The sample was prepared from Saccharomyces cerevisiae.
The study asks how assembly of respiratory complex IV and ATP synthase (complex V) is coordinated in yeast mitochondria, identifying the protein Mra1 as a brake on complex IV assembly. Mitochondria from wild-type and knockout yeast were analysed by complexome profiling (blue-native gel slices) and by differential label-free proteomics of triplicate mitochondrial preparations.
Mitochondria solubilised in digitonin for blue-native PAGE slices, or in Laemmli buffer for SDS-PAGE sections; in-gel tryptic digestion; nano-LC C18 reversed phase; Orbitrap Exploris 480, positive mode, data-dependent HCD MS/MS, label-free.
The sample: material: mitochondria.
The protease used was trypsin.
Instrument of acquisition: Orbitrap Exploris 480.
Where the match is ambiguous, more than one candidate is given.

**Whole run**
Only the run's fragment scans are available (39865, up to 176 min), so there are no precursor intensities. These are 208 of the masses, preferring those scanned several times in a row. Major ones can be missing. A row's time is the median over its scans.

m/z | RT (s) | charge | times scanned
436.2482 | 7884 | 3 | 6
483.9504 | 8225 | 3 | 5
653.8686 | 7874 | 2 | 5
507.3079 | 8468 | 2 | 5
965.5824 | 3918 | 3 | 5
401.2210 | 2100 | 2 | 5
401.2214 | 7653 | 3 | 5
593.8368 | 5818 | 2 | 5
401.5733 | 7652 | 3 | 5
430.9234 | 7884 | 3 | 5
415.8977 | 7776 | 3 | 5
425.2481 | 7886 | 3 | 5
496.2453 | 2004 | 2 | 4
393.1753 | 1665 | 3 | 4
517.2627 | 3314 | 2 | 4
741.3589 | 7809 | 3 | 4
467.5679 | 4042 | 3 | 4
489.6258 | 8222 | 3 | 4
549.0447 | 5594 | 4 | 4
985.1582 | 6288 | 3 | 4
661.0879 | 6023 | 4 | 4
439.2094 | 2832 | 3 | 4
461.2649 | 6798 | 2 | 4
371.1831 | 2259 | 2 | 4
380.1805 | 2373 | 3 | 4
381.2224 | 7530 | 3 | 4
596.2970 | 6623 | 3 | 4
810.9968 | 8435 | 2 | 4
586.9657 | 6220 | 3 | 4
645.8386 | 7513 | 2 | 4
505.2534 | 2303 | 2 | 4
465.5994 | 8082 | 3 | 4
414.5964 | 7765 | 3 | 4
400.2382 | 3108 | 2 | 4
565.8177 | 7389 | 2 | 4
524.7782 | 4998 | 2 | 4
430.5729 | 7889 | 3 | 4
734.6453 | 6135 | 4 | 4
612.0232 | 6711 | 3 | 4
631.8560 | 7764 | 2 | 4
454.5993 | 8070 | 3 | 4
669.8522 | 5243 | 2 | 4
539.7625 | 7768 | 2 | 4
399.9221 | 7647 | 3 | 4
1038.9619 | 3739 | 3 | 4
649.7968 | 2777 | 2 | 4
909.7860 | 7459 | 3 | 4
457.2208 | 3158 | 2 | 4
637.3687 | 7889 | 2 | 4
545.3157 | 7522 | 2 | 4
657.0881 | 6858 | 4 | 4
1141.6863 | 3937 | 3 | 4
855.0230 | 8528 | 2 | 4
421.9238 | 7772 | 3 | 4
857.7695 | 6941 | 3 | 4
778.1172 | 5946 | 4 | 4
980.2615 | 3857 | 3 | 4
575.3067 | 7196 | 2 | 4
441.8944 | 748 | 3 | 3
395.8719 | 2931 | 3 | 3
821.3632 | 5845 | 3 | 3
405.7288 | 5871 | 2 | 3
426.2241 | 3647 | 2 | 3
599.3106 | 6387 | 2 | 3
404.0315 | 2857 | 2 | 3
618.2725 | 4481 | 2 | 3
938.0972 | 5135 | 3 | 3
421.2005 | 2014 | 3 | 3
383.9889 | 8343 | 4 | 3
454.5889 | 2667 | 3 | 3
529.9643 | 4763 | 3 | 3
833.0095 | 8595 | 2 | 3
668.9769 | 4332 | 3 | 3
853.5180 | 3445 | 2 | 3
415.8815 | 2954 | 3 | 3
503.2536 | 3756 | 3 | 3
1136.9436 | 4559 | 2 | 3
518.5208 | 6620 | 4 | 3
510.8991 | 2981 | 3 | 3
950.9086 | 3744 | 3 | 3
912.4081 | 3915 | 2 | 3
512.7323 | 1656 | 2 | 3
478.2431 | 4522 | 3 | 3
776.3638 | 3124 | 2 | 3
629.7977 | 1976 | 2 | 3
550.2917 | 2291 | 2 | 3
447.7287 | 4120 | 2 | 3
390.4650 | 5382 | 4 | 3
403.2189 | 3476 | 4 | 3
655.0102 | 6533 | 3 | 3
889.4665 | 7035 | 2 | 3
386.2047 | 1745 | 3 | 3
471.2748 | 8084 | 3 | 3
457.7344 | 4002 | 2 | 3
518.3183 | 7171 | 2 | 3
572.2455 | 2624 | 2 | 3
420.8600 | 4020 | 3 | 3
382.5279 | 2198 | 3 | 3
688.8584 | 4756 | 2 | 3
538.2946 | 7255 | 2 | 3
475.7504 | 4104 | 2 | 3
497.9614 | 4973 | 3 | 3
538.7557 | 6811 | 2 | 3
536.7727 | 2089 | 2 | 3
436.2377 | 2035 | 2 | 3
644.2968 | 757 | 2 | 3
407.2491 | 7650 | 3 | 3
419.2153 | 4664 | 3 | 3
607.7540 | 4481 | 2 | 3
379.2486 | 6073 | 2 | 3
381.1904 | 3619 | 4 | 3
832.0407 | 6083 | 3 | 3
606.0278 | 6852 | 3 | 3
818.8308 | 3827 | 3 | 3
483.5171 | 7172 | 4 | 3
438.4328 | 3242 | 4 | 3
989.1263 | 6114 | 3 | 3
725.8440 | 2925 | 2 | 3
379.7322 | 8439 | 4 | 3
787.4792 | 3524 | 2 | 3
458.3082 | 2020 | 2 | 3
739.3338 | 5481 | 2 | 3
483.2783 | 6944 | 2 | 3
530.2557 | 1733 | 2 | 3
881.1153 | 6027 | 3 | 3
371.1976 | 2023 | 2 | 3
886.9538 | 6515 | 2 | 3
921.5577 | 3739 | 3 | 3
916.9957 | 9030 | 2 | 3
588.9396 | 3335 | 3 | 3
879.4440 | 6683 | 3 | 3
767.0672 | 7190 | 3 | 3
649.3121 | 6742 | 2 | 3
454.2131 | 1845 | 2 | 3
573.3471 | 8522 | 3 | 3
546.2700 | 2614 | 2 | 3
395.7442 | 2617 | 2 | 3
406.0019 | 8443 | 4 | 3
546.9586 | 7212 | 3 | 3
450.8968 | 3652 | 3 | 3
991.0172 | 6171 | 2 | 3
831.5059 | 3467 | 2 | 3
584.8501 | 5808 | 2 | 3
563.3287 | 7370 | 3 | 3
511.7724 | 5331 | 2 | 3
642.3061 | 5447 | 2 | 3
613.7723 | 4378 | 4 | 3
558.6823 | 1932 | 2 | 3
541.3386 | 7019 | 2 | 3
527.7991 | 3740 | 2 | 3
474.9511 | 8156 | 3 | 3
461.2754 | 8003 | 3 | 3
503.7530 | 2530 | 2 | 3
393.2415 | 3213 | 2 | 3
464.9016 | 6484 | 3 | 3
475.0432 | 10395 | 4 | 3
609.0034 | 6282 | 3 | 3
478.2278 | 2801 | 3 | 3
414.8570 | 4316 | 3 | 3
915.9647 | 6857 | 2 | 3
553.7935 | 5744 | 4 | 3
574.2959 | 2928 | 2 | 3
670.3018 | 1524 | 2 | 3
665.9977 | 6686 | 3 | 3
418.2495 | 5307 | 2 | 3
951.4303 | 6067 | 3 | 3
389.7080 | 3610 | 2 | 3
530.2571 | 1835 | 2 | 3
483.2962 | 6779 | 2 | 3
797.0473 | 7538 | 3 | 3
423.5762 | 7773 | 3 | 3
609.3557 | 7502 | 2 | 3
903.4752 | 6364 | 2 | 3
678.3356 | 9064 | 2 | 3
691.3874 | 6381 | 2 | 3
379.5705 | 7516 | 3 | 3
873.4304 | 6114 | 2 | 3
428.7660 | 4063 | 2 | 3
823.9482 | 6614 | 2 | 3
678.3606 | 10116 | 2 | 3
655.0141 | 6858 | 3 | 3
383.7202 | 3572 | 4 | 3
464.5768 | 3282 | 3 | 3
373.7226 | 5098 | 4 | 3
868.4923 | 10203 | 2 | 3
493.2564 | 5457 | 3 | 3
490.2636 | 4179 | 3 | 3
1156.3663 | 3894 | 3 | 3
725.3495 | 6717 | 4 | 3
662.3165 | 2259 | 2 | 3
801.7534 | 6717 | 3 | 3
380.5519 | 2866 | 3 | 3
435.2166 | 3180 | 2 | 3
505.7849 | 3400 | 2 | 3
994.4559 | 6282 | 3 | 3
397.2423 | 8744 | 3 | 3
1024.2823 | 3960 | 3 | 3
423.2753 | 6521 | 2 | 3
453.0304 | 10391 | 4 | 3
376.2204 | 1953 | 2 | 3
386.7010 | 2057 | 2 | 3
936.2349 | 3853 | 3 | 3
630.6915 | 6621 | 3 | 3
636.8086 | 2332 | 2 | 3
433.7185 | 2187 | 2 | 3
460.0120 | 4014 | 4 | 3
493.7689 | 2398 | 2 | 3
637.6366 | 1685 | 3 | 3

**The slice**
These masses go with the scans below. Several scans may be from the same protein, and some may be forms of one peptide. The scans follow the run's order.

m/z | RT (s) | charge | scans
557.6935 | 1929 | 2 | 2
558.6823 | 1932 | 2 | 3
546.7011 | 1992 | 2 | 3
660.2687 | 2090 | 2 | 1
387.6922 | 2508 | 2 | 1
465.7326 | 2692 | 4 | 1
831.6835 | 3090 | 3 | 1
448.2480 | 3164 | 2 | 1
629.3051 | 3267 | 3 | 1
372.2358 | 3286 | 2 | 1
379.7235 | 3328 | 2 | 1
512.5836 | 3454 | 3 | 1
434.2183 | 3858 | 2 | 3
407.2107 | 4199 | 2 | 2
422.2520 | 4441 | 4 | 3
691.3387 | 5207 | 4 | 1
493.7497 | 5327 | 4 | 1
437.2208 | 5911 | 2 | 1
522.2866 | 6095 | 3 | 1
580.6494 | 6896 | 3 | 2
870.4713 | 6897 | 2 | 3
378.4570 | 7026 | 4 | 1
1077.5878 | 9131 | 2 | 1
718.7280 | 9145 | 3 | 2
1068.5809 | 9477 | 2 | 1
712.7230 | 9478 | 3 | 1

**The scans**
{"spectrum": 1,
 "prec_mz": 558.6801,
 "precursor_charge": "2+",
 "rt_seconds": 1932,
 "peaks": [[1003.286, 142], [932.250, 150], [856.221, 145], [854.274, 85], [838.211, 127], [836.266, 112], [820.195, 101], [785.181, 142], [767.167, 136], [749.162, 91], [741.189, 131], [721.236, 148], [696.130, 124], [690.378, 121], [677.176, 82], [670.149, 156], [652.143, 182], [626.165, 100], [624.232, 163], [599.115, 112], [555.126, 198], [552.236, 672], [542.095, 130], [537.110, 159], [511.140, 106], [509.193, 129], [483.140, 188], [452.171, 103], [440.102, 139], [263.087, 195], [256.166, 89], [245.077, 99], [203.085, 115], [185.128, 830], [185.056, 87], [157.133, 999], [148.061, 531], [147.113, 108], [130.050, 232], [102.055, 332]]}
Peptide matches:
1. IAAGDGDDDDE and an aluminium ion in place of three protons (+23.958 Da), position not fixed by the fragments	0.90
Source protein: Cytochrome b-c1 complex subunit 9, mitochondrial (QCR9, P22289)
Assigned peaks: 102.055 (immonium E) | 130.050 (y_1-H2O) | 148.061 (y_1) | 157.133 (a_2) | 185.128 (b_2) | 245.077 (y_2-H2O) | 256.166 (b_3) | 263.087 (y_2) | 452.171 (b_5) | 509.193 (b_6) | 721.236 (b_8-H2O) | 836.266 (b_9-H2O) | 854.274 (b_9)

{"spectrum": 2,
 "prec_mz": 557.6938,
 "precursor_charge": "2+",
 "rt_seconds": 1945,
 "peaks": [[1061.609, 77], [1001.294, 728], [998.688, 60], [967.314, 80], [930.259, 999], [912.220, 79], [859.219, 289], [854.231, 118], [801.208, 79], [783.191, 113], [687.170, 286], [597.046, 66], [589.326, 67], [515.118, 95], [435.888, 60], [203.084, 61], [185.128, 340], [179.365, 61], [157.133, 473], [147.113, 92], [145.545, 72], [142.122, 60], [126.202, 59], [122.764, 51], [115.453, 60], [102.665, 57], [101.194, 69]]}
Peptide matches:
1. IAAGDGDDDDE with a sodium ion in place of a proton (+21.982 Da) (unlocalised)	0.90
Source protein: Cytochrome b-c1 complex subunit 9, mitochondrial (QCR9, P22289)
Assigned peaks: 157.133 (a_2) | 185.128 (b_2) | 515.118 (y_4) | 687.170 (y_6) | 859.219 (y_8) | 930.259 (y_9) | 967.314 (b_10) | 1001.294 (y_10)

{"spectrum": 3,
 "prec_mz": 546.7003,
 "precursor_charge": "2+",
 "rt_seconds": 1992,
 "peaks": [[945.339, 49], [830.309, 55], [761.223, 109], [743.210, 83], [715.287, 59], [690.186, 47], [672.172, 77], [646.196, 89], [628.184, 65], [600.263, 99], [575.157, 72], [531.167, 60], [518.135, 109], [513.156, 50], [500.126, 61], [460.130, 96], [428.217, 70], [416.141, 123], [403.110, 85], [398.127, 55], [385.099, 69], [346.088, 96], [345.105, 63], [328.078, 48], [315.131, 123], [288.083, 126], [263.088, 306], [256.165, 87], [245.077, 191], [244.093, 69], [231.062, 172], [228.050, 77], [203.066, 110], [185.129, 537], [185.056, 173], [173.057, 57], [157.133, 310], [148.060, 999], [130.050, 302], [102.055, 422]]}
Relative to scan 1, the neutral mass is about 23.96 Da lighter. Shared peaks include that scan's b_2, b_3, y_1 and y_2. Shifted by that mass: scan 1's b_5 to 428.217, b_9 to 830.309.
Peptide matches:
1. IAAGDGDDDDE	0.99
Source protein: Cytochrome b-c1 complex subunit 9, mitochondrial (QCR9, P22289)
Assigned peaks: 102.055 (immonium E) | 130.050 (y_1-H2O) | 148.060 (y_1) | 157.133 (a_2) | 173.057 (internal GD) | 185.129 (b_2) | 203.066 (internal DD-CO) | 231.062 (internal DD) | 244.093 (internal AGD) | 245.077 (y_2-H2O) | 256.165 (b_3) | 263.088 (y_2) | 288.083 (internal DGD) | 315.131 (internal AAGD) | 345.105 (internal GDGD) | 346.088 (internal DDD) | 403.110 (internal DGDD) | 428.217 (b_5) | 600.263 (b_7) | 715.287 (b_8) | 830.309 (b_9) | 945.339 (b_10)

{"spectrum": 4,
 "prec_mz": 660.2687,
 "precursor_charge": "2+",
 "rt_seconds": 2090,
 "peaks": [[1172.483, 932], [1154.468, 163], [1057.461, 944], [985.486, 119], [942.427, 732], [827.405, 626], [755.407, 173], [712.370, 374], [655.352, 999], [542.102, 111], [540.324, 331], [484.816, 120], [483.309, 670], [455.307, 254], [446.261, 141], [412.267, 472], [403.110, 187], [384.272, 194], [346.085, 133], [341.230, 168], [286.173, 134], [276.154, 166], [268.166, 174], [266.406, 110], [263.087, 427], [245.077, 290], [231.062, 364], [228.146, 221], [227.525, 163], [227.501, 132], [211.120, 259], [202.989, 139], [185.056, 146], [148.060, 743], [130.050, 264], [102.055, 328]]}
Relative to scan 3, the neutral mass is about 227.14 Da heavier. The peaks in common include scan 3's y_1 and y_2. Moved by the same mass: that scan's b_2 to 412.267 (b_4 here), b_3 to 483.309 (b_5 here), b_5 to 655.352 (b_7 here), b_7 to 827.405 (b_9 here), b_8 to 942.427 (b_10 here).
Peptide matches:
1. ARIAAGDGDDDDE	0.99
Source protein: Cytochrome b-c1 complex subunit 9, mitochondrial (QCR9, P22289)
Assigned peaks: 102.055 (immonium E) | 130.050 (y_1-H2O) | 148.060 (y_1) | 211.120 (b_2-NH3) | 228.146 (b_2) | 231.062 (internal DD) | 245.077 (y_2-H2O) | 263.087 (y_2) | 341.230 (b_3) | 384.272 (a_4) | 403.110 (internal DGDD) | 412.267 (b_4) | 455.307 (a_5) | 483.309 (b_5) | 540.324 (b_6) | 655.352 (b_7) | 712.370 (b_8) | 827.405 (b_9) | 942.427 (b_10) | 1057.461 (b_11) | 1154.468 (b_12-H2O) | 1172.483 (b_12)

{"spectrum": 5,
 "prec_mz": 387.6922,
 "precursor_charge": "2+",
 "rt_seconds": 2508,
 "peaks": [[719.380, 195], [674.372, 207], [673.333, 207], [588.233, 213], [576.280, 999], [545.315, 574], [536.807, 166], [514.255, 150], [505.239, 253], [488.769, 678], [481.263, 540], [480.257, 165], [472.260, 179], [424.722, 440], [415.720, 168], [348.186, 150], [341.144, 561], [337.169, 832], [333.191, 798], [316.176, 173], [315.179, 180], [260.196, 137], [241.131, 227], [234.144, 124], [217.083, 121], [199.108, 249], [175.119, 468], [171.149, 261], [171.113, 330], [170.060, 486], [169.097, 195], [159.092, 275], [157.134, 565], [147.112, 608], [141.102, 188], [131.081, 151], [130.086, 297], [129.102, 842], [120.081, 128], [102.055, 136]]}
Peptide matches:
1. TPAGDWK	0.99
Source protein: Fatty acid synthase subunit alpha (FAS2, P19097)
Assigned peaks: 129.102 (y_1-H2O) | 130.086 (y_1-NH3) | 147.112 (y_1) | 159.092 (immonium W) | 171.113 (a_2) | 199.108 (b_2) | 333.191 (y_2) | 337.169 (y_6^2) | 341.144 (internal PAGD) | 505.239 (y_4) | 576.280 (y_5) | 673.333 (y_6)

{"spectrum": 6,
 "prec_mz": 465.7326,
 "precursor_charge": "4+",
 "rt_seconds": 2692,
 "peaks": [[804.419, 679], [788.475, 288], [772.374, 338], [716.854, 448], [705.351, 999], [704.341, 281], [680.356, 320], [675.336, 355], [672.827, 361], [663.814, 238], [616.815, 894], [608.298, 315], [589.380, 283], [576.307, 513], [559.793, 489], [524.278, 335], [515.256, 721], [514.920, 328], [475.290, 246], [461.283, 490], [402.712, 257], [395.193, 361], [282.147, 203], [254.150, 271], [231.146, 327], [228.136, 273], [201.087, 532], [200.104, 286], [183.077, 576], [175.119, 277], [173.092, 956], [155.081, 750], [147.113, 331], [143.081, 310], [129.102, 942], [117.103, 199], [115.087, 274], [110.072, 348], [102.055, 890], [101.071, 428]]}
Peptide matches:
1. EAVQAENADKVEDASRK	0.99
Source protein: Putative N-terminal acetyltransferase 2 (NAT2, P37293)
Assigned peaks: 101.071 (immonium Q) | 102.055 (a_1) | 129.102 (y_1-H2O) | 147.113 (y_1) | 173.092 (a_2) | 183.077 (b_2-H2O) | 200.104 (internal QA) | 201.087 (b_2) | 228.136 (internal VQ) | 231.146 (y_4^2) | 282.147 (b_3-H2O) | 402.712 (y_7^2) | 461.283 (y_4) | 524.278 (y_9^2) | 559.793 (y_10^2) | 576.307 (y_5) | 608.298 (y_11-NH3^2) | 616.815 (y_11^2) | 672.827 (y_12-NH3^2) | 705.351 (y_6) | 716.854 (y_13^2) | 772.374 (y_14-NH3^2) | 804.419 (y_7)

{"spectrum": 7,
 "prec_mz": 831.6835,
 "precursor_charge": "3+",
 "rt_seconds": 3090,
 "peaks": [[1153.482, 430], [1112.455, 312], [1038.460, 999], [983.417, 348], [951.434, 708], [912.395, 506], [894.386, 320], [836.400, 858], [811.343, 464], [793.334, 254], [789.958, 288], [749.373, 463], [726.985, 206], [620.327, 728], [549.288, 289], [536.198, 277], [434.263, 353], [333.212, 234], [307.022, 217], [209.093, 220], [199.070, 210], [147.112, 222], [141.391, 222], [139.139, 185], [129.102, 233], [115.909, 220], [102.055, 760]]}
Peptide matches:
1. [-18.0106]-EPESEKETAENNDSDSEADTSVK	0.70
Source protein: Mitochondrial escape protein 2 (YME2, P32843), if the peptide is right
Assigned peaks: 102.055 (immonium E) | 129.102 (y_1-H2O) | 147.112 (y_1) | 209.093 (b_2) | 333.212 (y_3) | 434.263 (y_4) | 536.198 (b_5-H2O) | 549.288 (y_5) | 620.327 (y_6) | 749.373 (y_7) | 793.334 (b_7-H2O) | 811.343 (b_7) | 836.400 (y_8) | 894.386 (b_8-H2O) | 912.395 (b_8) | 951.434 (y_9) | 983.417 (b_9) | 1038.460 (y_10) | 1112.455 (b_10) | 1153.482 (y_11)

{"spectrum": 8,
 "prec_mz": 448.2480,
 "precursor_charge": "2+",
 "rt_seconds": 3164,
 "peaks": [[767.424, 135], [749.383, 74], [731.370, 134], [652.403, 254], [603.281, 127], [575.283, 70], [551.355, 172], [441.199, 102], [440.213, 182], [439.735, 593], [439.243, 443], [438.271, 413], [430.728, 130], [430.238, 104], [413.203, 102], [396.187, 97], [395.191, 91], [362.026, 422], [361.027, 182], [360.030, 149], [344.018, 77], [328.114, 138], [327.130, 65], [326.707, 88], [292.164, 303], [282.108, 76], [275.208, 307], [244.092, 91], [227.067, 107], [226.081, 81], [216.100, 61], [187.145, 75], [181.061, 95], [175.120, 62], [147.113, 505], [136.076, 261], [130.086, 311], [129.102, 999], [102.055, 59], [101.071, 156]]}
Peptide matches:
1. QDTIYKK	0.75
Source protein: Cytochrome b-c1 complex subunit 10, mitochondrial (QCR10, P37299), if the peptide is right
Assigned peaks: 101.071 (a_1) | 129.102 (y_1-H2O) | 130.086 (y_1-NH3) | 136.076 (immonium Y) | 147.113 (y_1) | 216.100 (a_2) | 226.081 (b_2-H2O) | 227.067 (b_2-NH3) | 244.092 (b_2) | 275.208 (y_2) | 292.164 (internal YK) | 326.707 (y_5^2) | 327.130 (b_3-H2O) | 328.114 (b_3-NH3) | 438.271 (y_3) | 439.243 (precursor-H2O^2) | 439.735 (precursor-NH3^2) | 440.213 (b_4-H2O) | 441.199 (b_4-NH3) | 551.355 (y_4) | 603.281 (b_5-H2O) | 652.403 (y_5) | 731.370 (b_6-H2O) | 749.383 (b_6) | 767.424 (y_6)

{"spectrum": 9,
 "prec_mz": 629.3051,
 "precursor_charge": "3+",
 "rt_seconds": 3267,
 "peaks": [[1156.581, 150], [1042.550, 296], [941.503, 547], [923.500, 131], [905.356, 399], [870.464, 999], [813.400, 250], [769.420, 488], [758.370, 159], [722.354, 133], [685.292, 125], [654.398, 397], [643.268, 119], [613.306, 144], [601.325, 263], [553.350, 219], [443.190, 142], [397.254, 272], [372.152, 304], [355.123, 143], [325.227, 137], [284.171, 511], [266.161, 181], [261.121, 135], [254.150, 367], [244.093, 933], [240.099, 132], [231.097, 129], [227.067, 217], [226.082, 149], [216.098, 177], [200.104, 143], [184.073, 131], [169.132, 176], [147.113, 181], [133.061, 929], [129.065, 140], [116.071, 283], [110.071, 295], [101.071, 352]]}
Peptide matches:
1. DQQAGE[+14.0157]SNTATDTGVIHK	0.85
Source protein: Mitochondrial escape protein 2 (YME2, P32843)
Assigned peaks: 101.071 (immonium Q) | 110.071 (immonium H) | 129.065 (internal AG) | 147.113 (y_1) | 200.104 (internal QA) | 216.098 (a_2) | 226.082 (b_2-H2O) | 227.067 (b_2-NH3) | 231.097 (internal E[+14.0157]S) | 244.093 (b_2) | 266.161 (y_2-H2O) | 284.171 (y_2) | 355.123 (b_3-NH3) | 372.152 (b_3) | 397.254 (y_3) | 443.190 (b_4) | 553.350 (y_5) | 613.306 (y_12-H2O^2) | 643.268 (b_6) | 654.398 (y_6) | 722.354 (y_14^2) | 769.420 (y_7) | 813.400 (y_16-NH3^2) | 870.464 (y_8) | 923.500 (y_9-H2O) | 941.503 (y_9) | 1042.550 (y_10) | 1156.581 (y_11)

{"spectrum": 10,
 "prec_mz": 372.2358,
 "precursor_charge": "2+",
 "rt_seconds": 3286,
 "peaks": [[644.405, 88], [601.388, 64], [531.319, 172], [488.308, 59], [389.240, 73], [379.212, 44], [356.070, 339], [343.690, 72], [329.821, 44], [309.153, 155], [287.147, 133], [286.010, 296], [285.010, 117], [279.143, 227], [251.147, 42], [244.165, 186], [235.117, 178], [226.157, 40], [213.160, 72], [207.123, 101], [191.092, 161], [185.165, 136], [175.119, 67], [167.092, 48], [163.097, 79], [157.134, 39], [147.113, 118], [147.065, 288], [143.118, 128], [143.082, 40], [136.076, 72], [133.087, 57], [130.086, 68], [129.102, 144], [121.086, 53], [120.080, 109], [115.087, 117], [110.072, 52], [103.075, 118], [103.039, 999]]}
Peptide matches:
1. VLSSLPK	0.95
Source protein: Citrate synthase 3, mitochondrial (CIT3, P43635)
Assigned peaks: 129.102 (y_1-H2O) | 130.086 (y_1-NH3) | 147.113 (y_1) | 185.165 (a_2) | 213.160 (b_2) | 226.157 (y_2-H2O) | 244.165 (y_2) | 531.319 (y_5) | 644.405 (y_6)

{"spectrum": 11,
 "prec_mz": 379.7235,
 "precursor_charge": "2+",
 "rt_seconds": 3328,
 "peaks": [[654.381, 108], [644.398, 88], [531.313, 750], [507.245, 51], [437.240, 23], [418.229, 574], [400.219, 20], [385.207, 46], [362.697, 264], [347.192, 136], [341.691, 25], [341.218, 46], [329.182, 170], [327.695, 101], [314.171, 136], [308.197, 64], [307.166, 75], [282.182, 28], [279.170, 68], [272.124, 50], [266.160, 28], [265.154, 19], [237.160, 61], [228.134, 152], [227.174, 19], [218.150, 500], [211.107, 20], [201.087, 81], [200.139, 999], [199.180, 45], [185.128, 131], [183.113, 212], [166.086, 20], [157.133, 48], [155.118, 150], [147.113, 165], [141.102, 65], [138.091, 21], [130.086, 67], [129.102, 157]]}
Peptide matches:
1. NLLAEAK	0.99
Source protein: ATP synthase subunit delta, mitochondrial (ATP16, Q12165) (or a close relative)
Assigned peaks: 129.102 (y_1-H2O) | 130.086 (y_1-NH3) | 147.113 (y_1) | 157.133 (internal LA-CO) | 185.128 (internal LA) | 199.180 (internal LL-CO) | 200.139 (a_2) | 201.087 (internal AE) | 211.107 (b_2-NH3) | 218.150 (y_2) | 227.174 (internal LL) | 228.134 (b_2) | 266.160 (y_5^2) | 272.124 (internal AEA) | 314.171 (internal LAE) | 329.182 (y_3-H2O) | 341.218 (b_3) | 347.192 (y_3) | 385.207 (internal LAEA) | 400.219 (y_4-H2O) | 418.229 (y_4) | 531.313 (y_5) | 644.398 (y_6)

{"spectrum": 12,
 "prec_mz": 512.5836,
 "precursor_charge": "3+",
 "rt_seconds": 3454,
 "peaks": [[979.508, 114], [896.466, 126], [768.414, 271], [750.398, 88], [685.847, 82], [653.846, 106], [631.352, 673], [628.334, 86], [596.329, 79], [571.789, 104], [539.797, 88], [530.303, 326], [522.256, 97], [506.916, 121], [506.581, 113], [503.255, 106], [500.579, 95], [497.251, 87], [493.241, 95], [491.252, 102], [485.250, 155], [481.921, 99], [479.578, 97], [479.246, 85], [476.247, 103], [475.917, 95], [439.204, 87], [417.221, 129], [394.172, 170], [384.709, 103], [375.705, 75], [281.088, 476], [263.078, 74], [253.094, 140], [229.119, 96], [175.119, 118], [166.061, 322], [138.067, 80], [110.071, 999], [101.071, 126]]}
Peptide matches:
1. [+27.9949]-HDLVM[+15.9949]QHTLQNR	0.85
Source protein: Mitochondrial escape protein 2 (YME2, P32843)
Assigned peaks: 101.071 (immonium Q) | 110.071 (immonium H) | 138.067 (a_1) | 166.061 (b_1) | 175.119 (y_1) | 229.119 (internal DL) | 253.094 (a_2) | 263.078 (b_2-H2O) | 281.088 (b_2) | 375.705 (y_6-H2O^2) | 384.709 (y_6^2) | 394.172 (b_3) | 417.221 (y_3) | 491.252 (precursor-CH4SO^3) | 493.241 (b_4) | 506.581 (precursor-H2O^3) | 506.916 (precursor-H2O^3 isotope) | 522.256 (y_8^2) | 530.303 (y_4) | 571.789 (y_9^2) | 596.329 (y_10-CH4SO^2) | 628.334 (y_10^2) | 631.352 (y_5) | 653.846 (y_11-CH4SO^2) | 685.847 (y_11^2) | 750.398 (y_6-H2O) | 768.414 (y_6) | 896.466 (y_7) | 979.508 (y_8-CH4SO)

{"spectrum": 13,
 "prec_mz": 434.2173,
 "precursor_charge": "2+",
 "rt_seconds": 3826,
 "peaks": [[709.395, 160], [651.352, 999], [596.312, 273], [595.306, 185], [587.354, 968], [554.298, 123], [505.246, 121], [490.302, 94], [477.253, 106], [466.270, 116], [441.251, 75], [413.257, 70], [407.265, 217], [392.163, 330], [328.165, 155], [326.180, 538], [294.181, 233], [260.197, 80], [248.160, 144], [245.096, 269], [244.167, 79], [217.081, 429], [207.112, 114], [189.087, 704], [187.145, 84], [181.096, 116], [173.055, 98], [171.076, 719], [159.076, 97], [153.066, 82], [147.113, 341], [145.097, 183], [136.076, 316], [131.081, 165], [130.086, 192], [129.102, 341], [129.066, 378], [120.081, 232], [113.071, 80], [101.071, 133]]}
Peptide matches:
1. TDPM[+15.9949]FLK	0.99
Source protein: Mitochondrial escape protein 2 (YME2, P32843)
Assigned peaks: 120.081 (immonium F) | 129.102 (y_1-H2O) | 130.086 (y_1-NH3) | 147.113 (y_1) | 189.087 (a_2) | 217.081 (b_2) | 260.197 (y_2) | 294.181 (y_5-CH4SO^2) | 326.180 (y_5^2) | 392.163 (internal PM[+15.9949]F) | 407.265 (y_3) | 490.302 (y_4-CH4SO) | 505.246 (internal PM[+15.9949]FL) | 554.298 (y_4) | 587.354 (y_5-CH4SO) | 651.352 (y_5)

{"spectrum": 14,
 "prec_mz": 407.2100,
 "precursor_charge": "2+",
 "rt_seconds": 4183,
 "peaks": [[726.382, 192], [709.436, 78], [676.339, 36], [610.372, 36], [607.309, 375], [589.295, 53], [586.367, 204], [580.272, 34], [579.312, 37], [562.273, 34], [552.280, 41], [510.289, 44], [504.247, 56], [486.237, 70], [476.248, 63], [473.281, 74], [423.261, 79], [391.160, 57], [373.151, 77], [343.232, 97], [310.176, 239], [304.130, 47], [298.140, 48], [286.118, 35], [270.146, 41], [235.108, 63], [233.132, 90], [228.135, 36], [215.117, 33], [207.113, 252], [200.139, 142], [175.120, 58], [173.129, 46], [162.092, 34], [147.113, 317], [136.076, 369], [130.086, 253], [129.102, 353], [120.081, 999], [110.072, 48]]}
Peptide matches:
1. SFS[-18.0106]SLYK	0.85
Source protein: Cytochrome b-c1 complex subunit 9, mitochondrial (QCR9, P22289) (or a close relative)
Assigned peaks: 120.081 (immonium F) | 129.102 (y_1-H2O) | 130.086 (y_1-NH3) | 136.076 (immonium Y) | 147.113 (y_1) | 207.113 (a_2) | 235.108 (b_2) | 270.146 (internal S[-18.0106]SL) | 286.118 (b_3-H2O) | 304.130 (b_3) | 310.176 (y_2) | 373.151 (b_4-H2O) | 391.160 (b_4) | 423.261 (y_3) | 476.248 (a_5) | 486.237 (b_5-H2O) | 504.247 (b_5) | 510.289 (y_4) | 579.312 (y_5) | 726.382 (y_6)

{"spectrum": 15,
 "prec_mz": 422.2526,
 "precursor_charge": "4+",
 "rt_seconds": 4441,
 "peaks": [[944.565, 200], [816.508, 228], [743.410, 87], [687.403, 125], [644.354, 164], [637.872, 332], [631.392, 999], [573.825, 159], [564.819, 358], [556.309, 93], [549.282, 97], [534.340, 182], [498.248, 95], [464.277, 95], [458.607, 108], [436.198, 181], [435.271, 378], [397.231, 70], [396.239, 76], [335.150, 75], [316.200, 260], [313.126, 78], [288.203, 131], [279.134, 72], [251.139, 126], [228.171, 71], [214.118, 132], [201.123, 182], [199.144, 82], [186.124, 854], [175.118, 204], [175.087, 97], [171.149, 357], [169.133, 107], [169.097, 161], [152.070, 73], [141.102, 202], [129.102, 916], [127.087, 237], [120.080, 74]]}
Peptide matches: no confident match

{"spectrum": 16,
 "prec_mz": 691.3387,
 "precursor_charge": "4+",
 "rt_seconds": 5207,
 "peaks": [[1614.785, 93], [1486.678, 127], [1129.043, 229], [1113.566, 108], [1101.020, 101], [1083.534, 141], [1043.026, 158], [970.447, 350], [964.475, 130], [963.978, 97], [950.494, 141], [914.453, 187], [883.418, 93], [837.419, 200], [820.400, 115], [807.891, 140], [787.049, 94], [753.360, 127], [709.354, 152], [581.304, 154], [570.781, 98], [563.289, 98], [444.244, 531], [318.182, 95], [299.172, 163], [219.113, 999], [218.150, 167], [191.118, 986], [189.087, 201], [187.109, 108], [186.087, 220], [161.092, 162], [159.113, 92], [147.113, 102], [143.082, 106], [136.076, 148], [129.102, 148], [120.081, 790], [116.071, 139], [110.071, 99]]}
Peptide matches:
1. AFVSTGDGTVNVKEEDYLQQHPEAK	0.99
Source protein: Mitochondrial escape protein 2 (YME2, P32843)
Assigned peaks: 110.071 (immonium H) | 120.081 (immonium F) | 129.102 (y_1-H2O) | 136.076 (immonium Y) | 147.113 (y_1) | 159.113 (internal VS-CO) | 161.092 (internal ST-CO) | 187.109 (internal VS) | 189.087 (internal ST) | 191.118 (a_2) | 218.150 (y_2) | 219.113 (b_2) | 318.182 (b_3) | 444.244 (y_4) | 563.289 (b_6) | 581.304 (y_5) | 709.354 (y_6) | 807.891 (y_13^2) | 820.400 (y_7-NH3) | 837.419 (y_7) | 914.453 (y_15^2) | 950.494 (y_8) | 963.978 (y_16^2) | 964.475 (y_16^2 isotope) | 1043.026 (y_18^2) | 1113.566 (y_9) | 1129.043 (y_20^2) | 1486.678 (y_12) | 1614.785 (y_13)

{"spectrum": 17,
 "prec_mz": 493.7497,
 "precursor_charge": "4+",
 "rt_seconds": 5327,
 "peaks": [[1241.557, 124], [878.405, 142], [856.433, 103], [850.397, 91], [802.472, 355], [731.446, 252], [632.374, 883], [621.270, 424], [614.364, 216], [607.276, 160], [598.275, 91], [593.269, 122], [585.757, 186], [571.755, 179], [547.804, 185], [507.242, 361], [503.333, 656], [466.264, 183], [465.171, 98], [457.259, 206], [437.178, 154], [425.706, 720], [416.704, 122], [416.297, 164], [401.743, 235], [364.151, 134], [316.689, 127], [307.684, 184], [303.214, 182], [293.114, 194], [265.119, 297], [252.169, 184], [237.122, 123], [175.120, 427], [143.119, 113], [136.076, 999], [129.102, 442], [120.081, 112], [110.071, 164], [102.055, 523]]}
Peptide matches:
1. [-17.0265]-QTDHKEGVYEAVESLKR	0.99
Source protein: Isocitrate dehydrogenase [NAD] subunit 1, mitochondrial (IDH1, P28834)
Assigned peaks: 102.055 (immonium E) | 110.071 (immonium H) | 136.076 (immonium Y) | 175.120 (y_1) | 252.169 (y_4^2) | 265.119 (internal YE-CO) | 293.114 (internal YE) | 303.214 (y_2) | 307.684 (y_5-H2O^2) | 316.689 (y_5^2) | 364.151 (internal YEA) | 401.743 (y_7^2) | 416.297 (y_3) | 437.178 (a_4) | 457.259 (y_8-H2O^2) | 465.171 (b_4) | 466.264 (y_8^2) | 503.333 (y_4) | 547.804 (y_9^2) | 585.757 (b_10^2) | 593.269 (b_5) | 614.364 (y_5-H2O) | 621.270 (b_11^2) | 632.374 (y_5) | 731.446 (y_6) | 802.472 (y_7) | 878.405 (b_8) | 1241.557 (b_11)

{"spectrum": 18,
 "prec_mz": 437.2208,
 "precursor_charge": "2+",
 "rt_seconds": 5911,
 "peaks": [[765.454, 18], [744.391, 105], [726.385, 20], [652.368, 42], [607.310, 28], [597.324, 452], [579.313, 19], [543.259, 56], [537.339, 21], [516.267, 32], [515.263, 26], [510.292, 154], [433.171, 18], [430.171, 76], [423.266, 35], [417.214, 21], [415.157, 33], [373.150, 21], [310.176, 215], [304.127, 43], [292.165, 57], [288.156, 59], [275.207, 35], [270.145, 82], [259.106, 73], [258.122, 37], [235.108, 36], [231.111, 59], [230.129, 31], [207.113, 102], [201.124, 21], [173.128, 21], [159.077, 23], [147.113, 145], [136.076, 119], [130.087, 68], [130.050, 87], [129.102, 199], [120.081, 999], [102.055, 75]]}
Relative to scan 14, the neutral mass is about 60.02 Da heavier. Recurring here: scan 14's y_1, y_2 and y_4.
Peptide matches:
1. [+42.0106]-SFSSLYK	0.98
Source protein: Cytochrome b-c1 complex subunit 9, mitochondrial (QCR9, P22289) (or a close relative)
Assigned peaks: 102.055 (a_1) | 120.081 (immonium F) | 129.102 (y_1-H2O) | 130.050 (b_1) | 130.087 (y_1-NH3) | 136.076 (immonium Y) | 147.113 (y_1) | 173.128 (internal SL-CO) | 201.124 (internal SL) | 207.113 (internal FS-CO) | 235.108 (internal FS) | 259.106 (b_2-H2O) | 270.145 (internal SSL-H2O) | 288.156 (internal SSL) | 292.165 (y_2-H2O) | 310.176 (y_2) | 433.171 (b_4-H2O) | 510.292 (y_4) | 579.313 (y_5-H2O) | 597.324 (y_5) | 726.385 (y_6-H2O) | 744.391 (y_6)

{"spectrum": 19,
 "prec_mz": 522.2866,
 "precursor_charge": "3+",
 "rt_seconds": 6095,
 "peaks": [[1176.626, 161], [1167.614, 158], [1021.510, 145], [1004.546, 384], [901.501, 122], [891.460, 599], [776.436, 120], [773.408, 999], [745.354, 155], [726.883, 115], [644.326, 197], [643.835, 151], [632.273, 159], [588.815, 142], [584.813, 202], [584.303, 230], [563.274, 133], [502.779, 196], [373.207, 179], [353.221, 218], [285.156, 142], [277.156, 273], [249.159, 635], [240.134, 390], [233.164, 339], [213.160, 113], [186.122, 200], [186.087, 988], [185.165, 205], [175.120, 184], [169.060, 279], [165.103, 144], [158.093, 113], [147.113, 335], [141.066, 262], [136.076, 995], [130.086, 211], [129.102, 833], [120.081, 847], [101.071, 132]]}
Peptide matches:
1. ANVLYLDC[+57.0215]DKLIK	0.99
Source protein: Mitochondrial escape protein 2 (YME2, P32843)
Assigned peaks: 129.102 (y_1-H2O) | 130.086 (y_1-NH3) | 136.076 (immonium Y) | 147.113 (y_1) | 158.093 (a_2) | 169.060 (b_2-NH3) | 186.087 (b_2) | 285.156 (b_3) | 502.779 (y_8^2) | 584.303 (y_9^2) | 644.326 (b_11-H2O^2) | 776.436 (y_6) | 891.460 (y_7) | 1004.546 (y_8) | 1167.614 (y_9)

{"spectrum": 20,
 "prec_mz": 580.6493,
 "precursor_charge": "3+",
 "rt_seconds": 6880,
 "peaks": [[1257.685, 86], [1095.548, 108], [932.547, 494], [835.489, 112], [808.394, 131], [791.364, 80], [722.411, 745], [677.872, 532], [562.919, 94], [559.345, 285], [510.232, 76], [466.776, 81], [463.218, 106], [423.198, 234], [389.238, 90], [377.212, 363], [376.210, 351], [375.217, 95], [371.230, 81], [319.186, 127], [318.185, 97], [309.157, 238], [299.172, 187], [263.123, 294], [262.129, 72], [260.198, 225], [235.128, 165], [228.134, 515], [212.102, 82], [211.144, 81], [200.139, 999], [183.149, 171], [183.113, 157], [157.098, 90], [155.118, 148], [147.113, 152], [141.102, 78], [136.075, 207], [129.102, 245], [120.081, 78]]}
Peptide matches:
1. NLASPPNNPIYGLELK	0.99
Source protein: Mitochondrial escape protein 2 (YME2, P32843)
Assigned peaks: 129.102 (y_1-H2O) | 136.075 (immonium Y) | 147.113 (y_1) | 183.149 (internal PI-CO) | 200.139 (a_2) | 211.144 (internal PI) | 212.102 (internal PN) | 228.134 (b_2) | 260.198 (y_2) | 299.172 (b_3) | 309.157 (internal PPN) | 371.230 (y_3-H2O) | 389.238 (y_3) | 423.198 (internal PPNN) | 463.218 (internal YGLE) | 466.776 (y_8^2) | 559.345 (y_5) | 677.872 (y_12^2) | 722.411 (y_6) | 791.364 (b_8-NH3) | 808.394 (b_8) | 835.489 (y_7) | 932.547 (y_8) | 1257.685 (y_11)

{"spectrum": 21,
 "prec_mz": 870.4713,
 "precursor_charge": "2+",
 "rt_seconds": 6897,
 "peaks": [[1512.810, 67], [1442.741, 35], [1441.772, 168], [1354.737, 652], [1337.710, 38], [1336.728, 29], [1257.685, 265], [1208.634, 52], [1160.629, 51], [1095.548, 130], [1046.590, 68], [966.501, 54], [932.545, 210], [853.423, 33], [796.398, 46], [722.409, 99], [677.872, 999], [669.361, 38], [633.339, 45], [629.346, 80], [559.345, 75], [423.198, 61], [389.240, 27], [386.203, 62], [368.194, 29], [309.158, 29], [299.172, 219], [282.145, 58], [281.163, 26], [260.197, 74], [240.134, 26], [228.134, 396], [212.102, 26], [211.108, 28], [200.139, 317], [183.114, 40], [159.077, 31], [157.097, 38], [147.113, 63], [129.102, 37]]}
Same neutral mass as scan 20, in a different charge state and at about the same time. The peaks in common include scan 20's y_1, y_2, y_3, y_5, y_6, y_8, y_11 and y_12^2.
Peptide matches:
1. NLASPPNNPIYGLELK	0.99
Source protein: Mitochondrial escape protein 2 (YME2, P32843)
Assigned peaks: 129.102 (y_1-H2O) | 147.113 (y_1) | 159.077 (internal AS) | 200.139 (a_2) | 211.108 (b_2-NH3) | 212.102 (internal PN) | 228.134 (b_2) | 260.197 (y_2) | 281.163 (b_3-H2O) | 282.145 (b_3-NH3) | 299.172 (b_3) | 309.158 (internal PPN) | 368.194 (b_4-H2O) | 386.203 (b_4) | 389.240 (y_3) | 423.198 (internal PPNN) | 559.345 (y_5) | 629.346 (y_11^2) | 633.339 (internal PPNNPI) | 669.361 (y_12-NH3^2) | 677.872 (y_12^2) | 722.409 (y_6) | 932.545 (y_8) | 1046.590 (y_9) | 1160.629 (y_10) | 1257.685 (y_11) | 1336.728 (y_12-H2O) | 1337.710 (y_12-NH3) | 1354.737 (y_12) | 1441.772 (y_13) | 1512.810 (y_14)

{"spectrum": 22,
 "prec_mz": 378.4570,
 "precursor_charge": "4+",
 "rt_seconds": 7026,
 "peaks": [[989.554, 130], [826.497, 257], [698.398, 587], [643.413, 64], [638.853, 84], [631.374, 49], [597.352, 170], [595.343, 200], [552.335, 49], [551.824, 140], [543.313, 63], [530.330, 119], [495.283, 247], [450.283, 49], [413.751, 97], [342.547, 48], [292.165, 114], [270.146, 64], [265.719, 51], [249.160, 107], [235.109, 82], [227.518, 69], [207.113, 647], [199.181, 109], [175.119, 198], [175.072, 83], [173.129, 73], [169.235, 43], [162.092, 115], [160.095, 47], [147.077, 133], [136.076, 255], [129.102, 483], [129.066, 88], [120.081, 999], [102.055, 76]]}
Peptide matches:
1. SFSSLYKTFFKR	0.99
Source protein: Cytochrome b-c1 complex subunit 9, mitochondrial (QCR9, P22289)
Assigned peaks: 120.081 (immonium F) | 136.076 (immonium Y) | 147.077 (internal SS-CO) | 175.072 (internal SS) | 175.119 (y_1) | 207.113 (a_2) | 235.109 (b_2) | 292.165 (internal YK) | 413.751 (y_6^2) | 450.283 (y_3) | 495.283 (y_7^2) | 543.313 (y_8-NH3^2) | 551.824 (y_8^2) | 595.343 (y_9^2) | 597.352 (y_4) | 638.853 (y_10^2) | 698.398 (y_5) | 826.497 (y_6) | 989.554 (y_7)

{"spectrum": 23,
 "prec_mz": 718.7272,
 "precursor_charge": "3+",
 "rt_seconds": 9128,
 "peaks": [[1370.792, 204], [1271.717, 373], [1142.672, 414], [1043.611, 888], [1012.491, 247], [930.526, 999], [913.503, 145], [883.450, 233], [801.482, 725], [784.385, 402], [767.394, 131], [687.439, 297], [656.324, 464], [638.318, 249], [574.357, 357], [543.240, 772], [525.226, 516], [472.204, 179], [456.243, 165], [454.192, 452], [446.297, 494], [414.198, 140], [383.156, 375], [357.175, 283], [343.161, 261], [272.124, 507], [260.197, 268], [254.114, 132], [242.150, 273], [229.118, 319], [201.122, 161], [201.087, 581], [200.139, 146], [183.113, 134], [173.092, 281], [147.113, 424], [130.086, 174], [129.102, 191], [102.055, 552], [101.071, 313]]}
Peptide matches:
1. EAAEAAIQVEVLENLQSVLK	0.99
Source protein: ATP synthase subunit delta, mitochondrial (ATP16, Q12165)
Assigned peaks: 101.071 (immonium Q) | 102.055 (a_1) | 129.102 (y_1-H2O) | 130.086 (y_1-NH3) | 147.113 (y_1) | 173.092 (a_2) | 201.087 (b_2) | 201.122 (internal VE-CO) | 229.118 (internal VE) | 242.150 (internal IQ) | 254.114 (b_3-H2O) | 260.197 (y_2) | 272.124 (b_3) | 343.161 (internal AAEA) | 357.175 (internal QVE) | 383.156 (b_4-H2O) | 446.297 (y_4) | 454.192 (b_5-H2O) | 456.243 (internal QVEV) | 472.204 (b_5) | 525.226 (b_6-H2O) | 543.240 (b_6) | 574.357 (y_5) | 638.318 (b_7-H2O) | 656.324 (b_7) | 687.439 (y_6) | 784.385 (b_8) | 801.482 (y_7) | 883.450 (b_9) | 913.503 (y_8-NH3) | 930.526 (y_8) | 1012.491 (b_10) | 1043.611 (y_9) | 1142.672 (y_10) | 1271.717 (y_11) | 1370.792 (y_12)

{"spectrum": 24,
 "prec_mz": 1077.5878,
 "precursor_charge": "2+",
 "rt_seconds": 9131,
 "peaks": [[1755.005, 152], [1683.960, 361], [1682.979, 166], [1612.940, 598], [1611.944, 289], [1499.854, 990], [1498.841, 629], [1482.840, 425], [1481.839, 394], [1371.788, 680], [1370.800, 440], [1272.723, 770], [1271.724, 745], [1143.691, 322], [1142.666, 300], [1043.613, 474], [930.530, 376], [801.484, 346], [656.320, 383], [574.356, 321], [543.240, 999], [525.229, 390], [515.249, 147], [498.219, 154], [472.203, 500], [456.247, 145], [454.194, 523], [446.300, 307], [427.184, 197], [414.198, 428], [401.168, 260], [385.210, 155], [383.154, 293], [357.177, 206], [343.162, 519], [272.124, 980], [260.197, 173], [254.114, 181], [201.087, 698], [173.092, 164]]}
Same neutral mass as scan 23, at another charge and at about the same time. The peaks in common include that scan's y_4, y_5, y_7, y_8, y_9, y_10, y_11 and y_12.
Peptide matches:
1. EAAEAAIQVEVLENLQSVLK	0.99
Source protein: ATP synthase subunit delta, mitochondrial (ATP16, Q12165)
Assigned peaks: 173.092 (a_2) | 201.087 (b_2) | 254.114 (b_3-H2O) | 260.197 (y_2) | 272.124 (b_3) | 343.162 (internal AAEA) | 357.177 (internal QVE) | 383.154 (b_4-H2O) | 385.210 (internal EAAI) | 401.168 (b_4) | 446.300 (y_4) | 454.194 (b_5-H2O) | 456.247 (internal QVEV) | 472.203 (b_5) | 515.249 (a_6) | 525.229 (b_6-H2O) | 543.240 (b_6) | 574.356 (y_5) | 656.320 (b_7) | 801.484 (y_7) | 930.530 (y_8) | 1043.613 (y_9) | 1142.666 (y_10) | 1271.724 (y_11) | 1272.723 (y_11 isotope) | 1370.800 (y_12) | 1481.839 (y_13-NH3) | 1482.840 (y_13-NH3 isotope) | 1498.841 (y_13) | 1499.854 (y_13 isotope) | 1611.944 (y_14) | 1682.979 (y_15)

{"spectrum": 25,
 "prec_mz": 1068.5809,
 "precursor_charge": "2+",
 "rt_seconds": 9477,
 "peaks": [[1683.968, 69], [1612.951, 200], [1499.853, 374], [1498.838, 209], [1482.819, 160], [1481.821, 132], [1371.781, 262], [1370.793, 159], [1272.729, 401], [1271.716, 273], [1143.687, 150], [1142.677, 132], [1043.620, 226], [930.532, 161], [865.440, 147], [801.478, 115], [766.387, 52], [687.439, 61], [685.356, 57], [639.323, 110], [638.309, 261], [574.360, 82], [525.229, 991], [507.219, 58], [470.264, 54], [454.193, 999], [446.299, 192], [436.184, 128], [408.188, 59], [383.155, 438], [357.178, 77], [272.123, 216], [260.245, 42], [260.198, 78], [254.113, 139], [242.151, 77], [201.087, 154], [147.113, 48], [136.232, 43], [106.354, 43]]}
Against scan 23, this peptide measures about 18.01 Da lighter. Shared peaks include scan 23's y_5, y_6, y_7, y_8, y_9, y_10, y_11 and y_12. Moved by the same mass: scan 23's b_5 to 454.193, b_6 to 525.229, b_7 to 638.309, b_8 to 766.387, b_9 to 865.440.
Peptide matches:
1. EAAE[-18.0106]AAIQVEVLENLQSVLK	0.85
Source protein: ATP synthase subunit delta, mitochondrial (ATP16, Q12165)
Assigned peaks: 147.113 (y_1) | 201.087 (b_2) | 242.151 (internal IQ) | 254.113 (b_3-H2O) | 260.198 (y_2) | 272.123 (b_3) | 357.178 (internal QVE) | 383.155 (b_4) | 436.184 (b_5-H2O) | 446.299 (y_4) | 454.193 (b_5) | 470.264 (internal IQVE) | 507.219 (b_6-H2O) | 525.229 (b_6) | 574.360 (y_5) | 638.309 (b_7) | 687.439 (y_6) | 766.387 (b_8) | 801.478 (y_7) | 865.440 (b_9) | 930.532 (y_8) | 1043.620 (y_9) | 1142.677 (y_10) | 1143.687 (y_10 isotope) | 1271.716 (y_11) | 1272.729 (y_11 isotope) | 1370.793 (y_12) | 1481.821 (y_13-NH3) | 1482.819 (y_13-NH3 isotope) | 1498.838 (y_13) | 1499.853 (y_13 isotope)

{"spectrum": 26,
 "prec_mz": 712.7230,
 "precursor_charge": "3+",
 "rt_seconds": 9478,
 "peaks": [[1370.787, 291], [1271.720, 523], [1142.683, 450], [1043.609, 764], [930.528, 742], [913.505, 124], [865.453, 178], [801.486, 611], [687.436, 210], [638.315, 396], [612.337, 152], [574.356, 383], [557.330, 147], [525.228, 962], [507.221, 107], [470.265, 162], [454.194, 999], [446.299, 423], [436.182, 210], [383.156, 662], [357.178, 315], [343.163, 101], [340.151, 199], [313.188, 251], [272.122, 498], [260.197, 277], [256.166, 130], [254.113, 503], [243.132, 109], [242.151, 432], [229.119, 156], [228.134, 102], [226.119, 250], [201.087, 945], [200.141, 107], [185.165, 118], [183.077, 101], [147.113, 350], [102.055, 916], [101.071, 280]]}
Peptide matches: unknown

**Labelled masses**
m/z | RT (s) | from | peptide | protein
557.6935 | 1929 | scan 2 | IAAGDGDDDDE + a sodium ion in place of a proton (+21.982 Da) (site open) | QCR9
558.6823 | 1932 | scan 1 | IAAGDGDDDDE, carrying an aluminium ion in place of three protons (+23.958 Da) at an undetermined site | QCR9
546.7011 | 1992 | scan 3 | IAAGDGDDDDE | QCR9
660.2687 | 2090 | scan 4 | ARIAAGDGDDDDE | QCR9
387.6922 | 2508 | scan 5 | TPAGDWK | FAS2
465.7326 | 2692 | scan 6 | EAVQAENADKVEDASRK | NAT2
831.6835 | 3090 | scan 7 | [-18.0106]-EPESEKETAENNDSDSEADTSVK (uncertain) | YME2, if the peptide is right
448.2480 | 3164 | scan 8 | QDTIYKK (uncertain) | QCR10, if the peptide is right
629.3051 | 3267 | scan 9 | DQQAGE[+14.0157]SNTATDTGVIHK | YME2
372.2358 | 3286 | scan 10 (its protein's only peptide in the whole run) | VLSSLPK | CIT3 (rests on one peptide)
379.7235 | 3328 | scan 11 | NLLAEAK | ATP16 (or a close relative)
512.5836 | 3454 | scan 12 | [+27.9949]-HDLVM[+15.9949]QHTLQNR | YME2
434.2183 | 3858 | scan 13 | TDPM[+15.9949]FLK | YME2
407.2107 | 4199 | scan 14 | SFS[-18.0106]SLYK | QCR9 (or a close relative)
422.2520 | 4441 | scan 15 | no label | -
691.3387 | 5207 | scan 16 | AFVSTGDGTVNVKEEDYLQQHPEAK | YME2
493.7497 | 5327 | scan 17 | [-17.0265]-QTDHKEGVYEAVESLKR | IDH1
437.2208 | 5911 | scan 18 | [+42.0106]-SFSSLYK | QCR9 (or a close relative)
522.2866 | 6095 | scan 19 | ANVLYLDC[+57.0215]DKLIK | YME2
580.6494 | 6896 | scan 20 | NLASPPNNPIYGLELK | YME2
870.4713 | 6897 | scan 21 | NLASPPNNPIYGLELK | YME2
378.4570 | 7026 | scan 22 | SFSSLYKTFFKR | QCR9
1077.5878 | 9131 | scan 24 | EAAEAAIQVEVLENLQSVLK | ATP16
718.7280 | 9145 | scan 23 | EAAEAAIQVEVLENLQSVLK | ATP16
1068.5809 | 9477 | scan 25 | EAAE[-18.0106]AAIQVEVLENLQSVLK | ATP16
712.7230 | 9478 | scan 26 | no label | -

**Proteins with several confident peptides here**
- Scans 1, 2, 3, 4, 14, 18 and 22: 4 peptides of Cytochrome b-c1 complex subunit 9, mitochondrial (QCR9, P22289). These scans cover residues 2-13 and 54-66 of its 66 residues. 1 of the peptides could also come from a close relative.
- Scans 9, 12, 13, 16, 19, 20 and 21: 6 peptides of Mitochondrial escape protein 2 (YME2, P32843). These scans cover residues 53-70, 114-129, 394-418, 421-427 and 492-516 of its 850 residues. Scan 7 may belong here too.
- Scans 11, 23, 24 and 25: 2 peptides of ATP synthase subunit delta, mitochondrial (ATP16, Q12165). These scans cover residues 125-131 and 141-160 of its 160 residues. 1 of the peptides could also come from a close relative.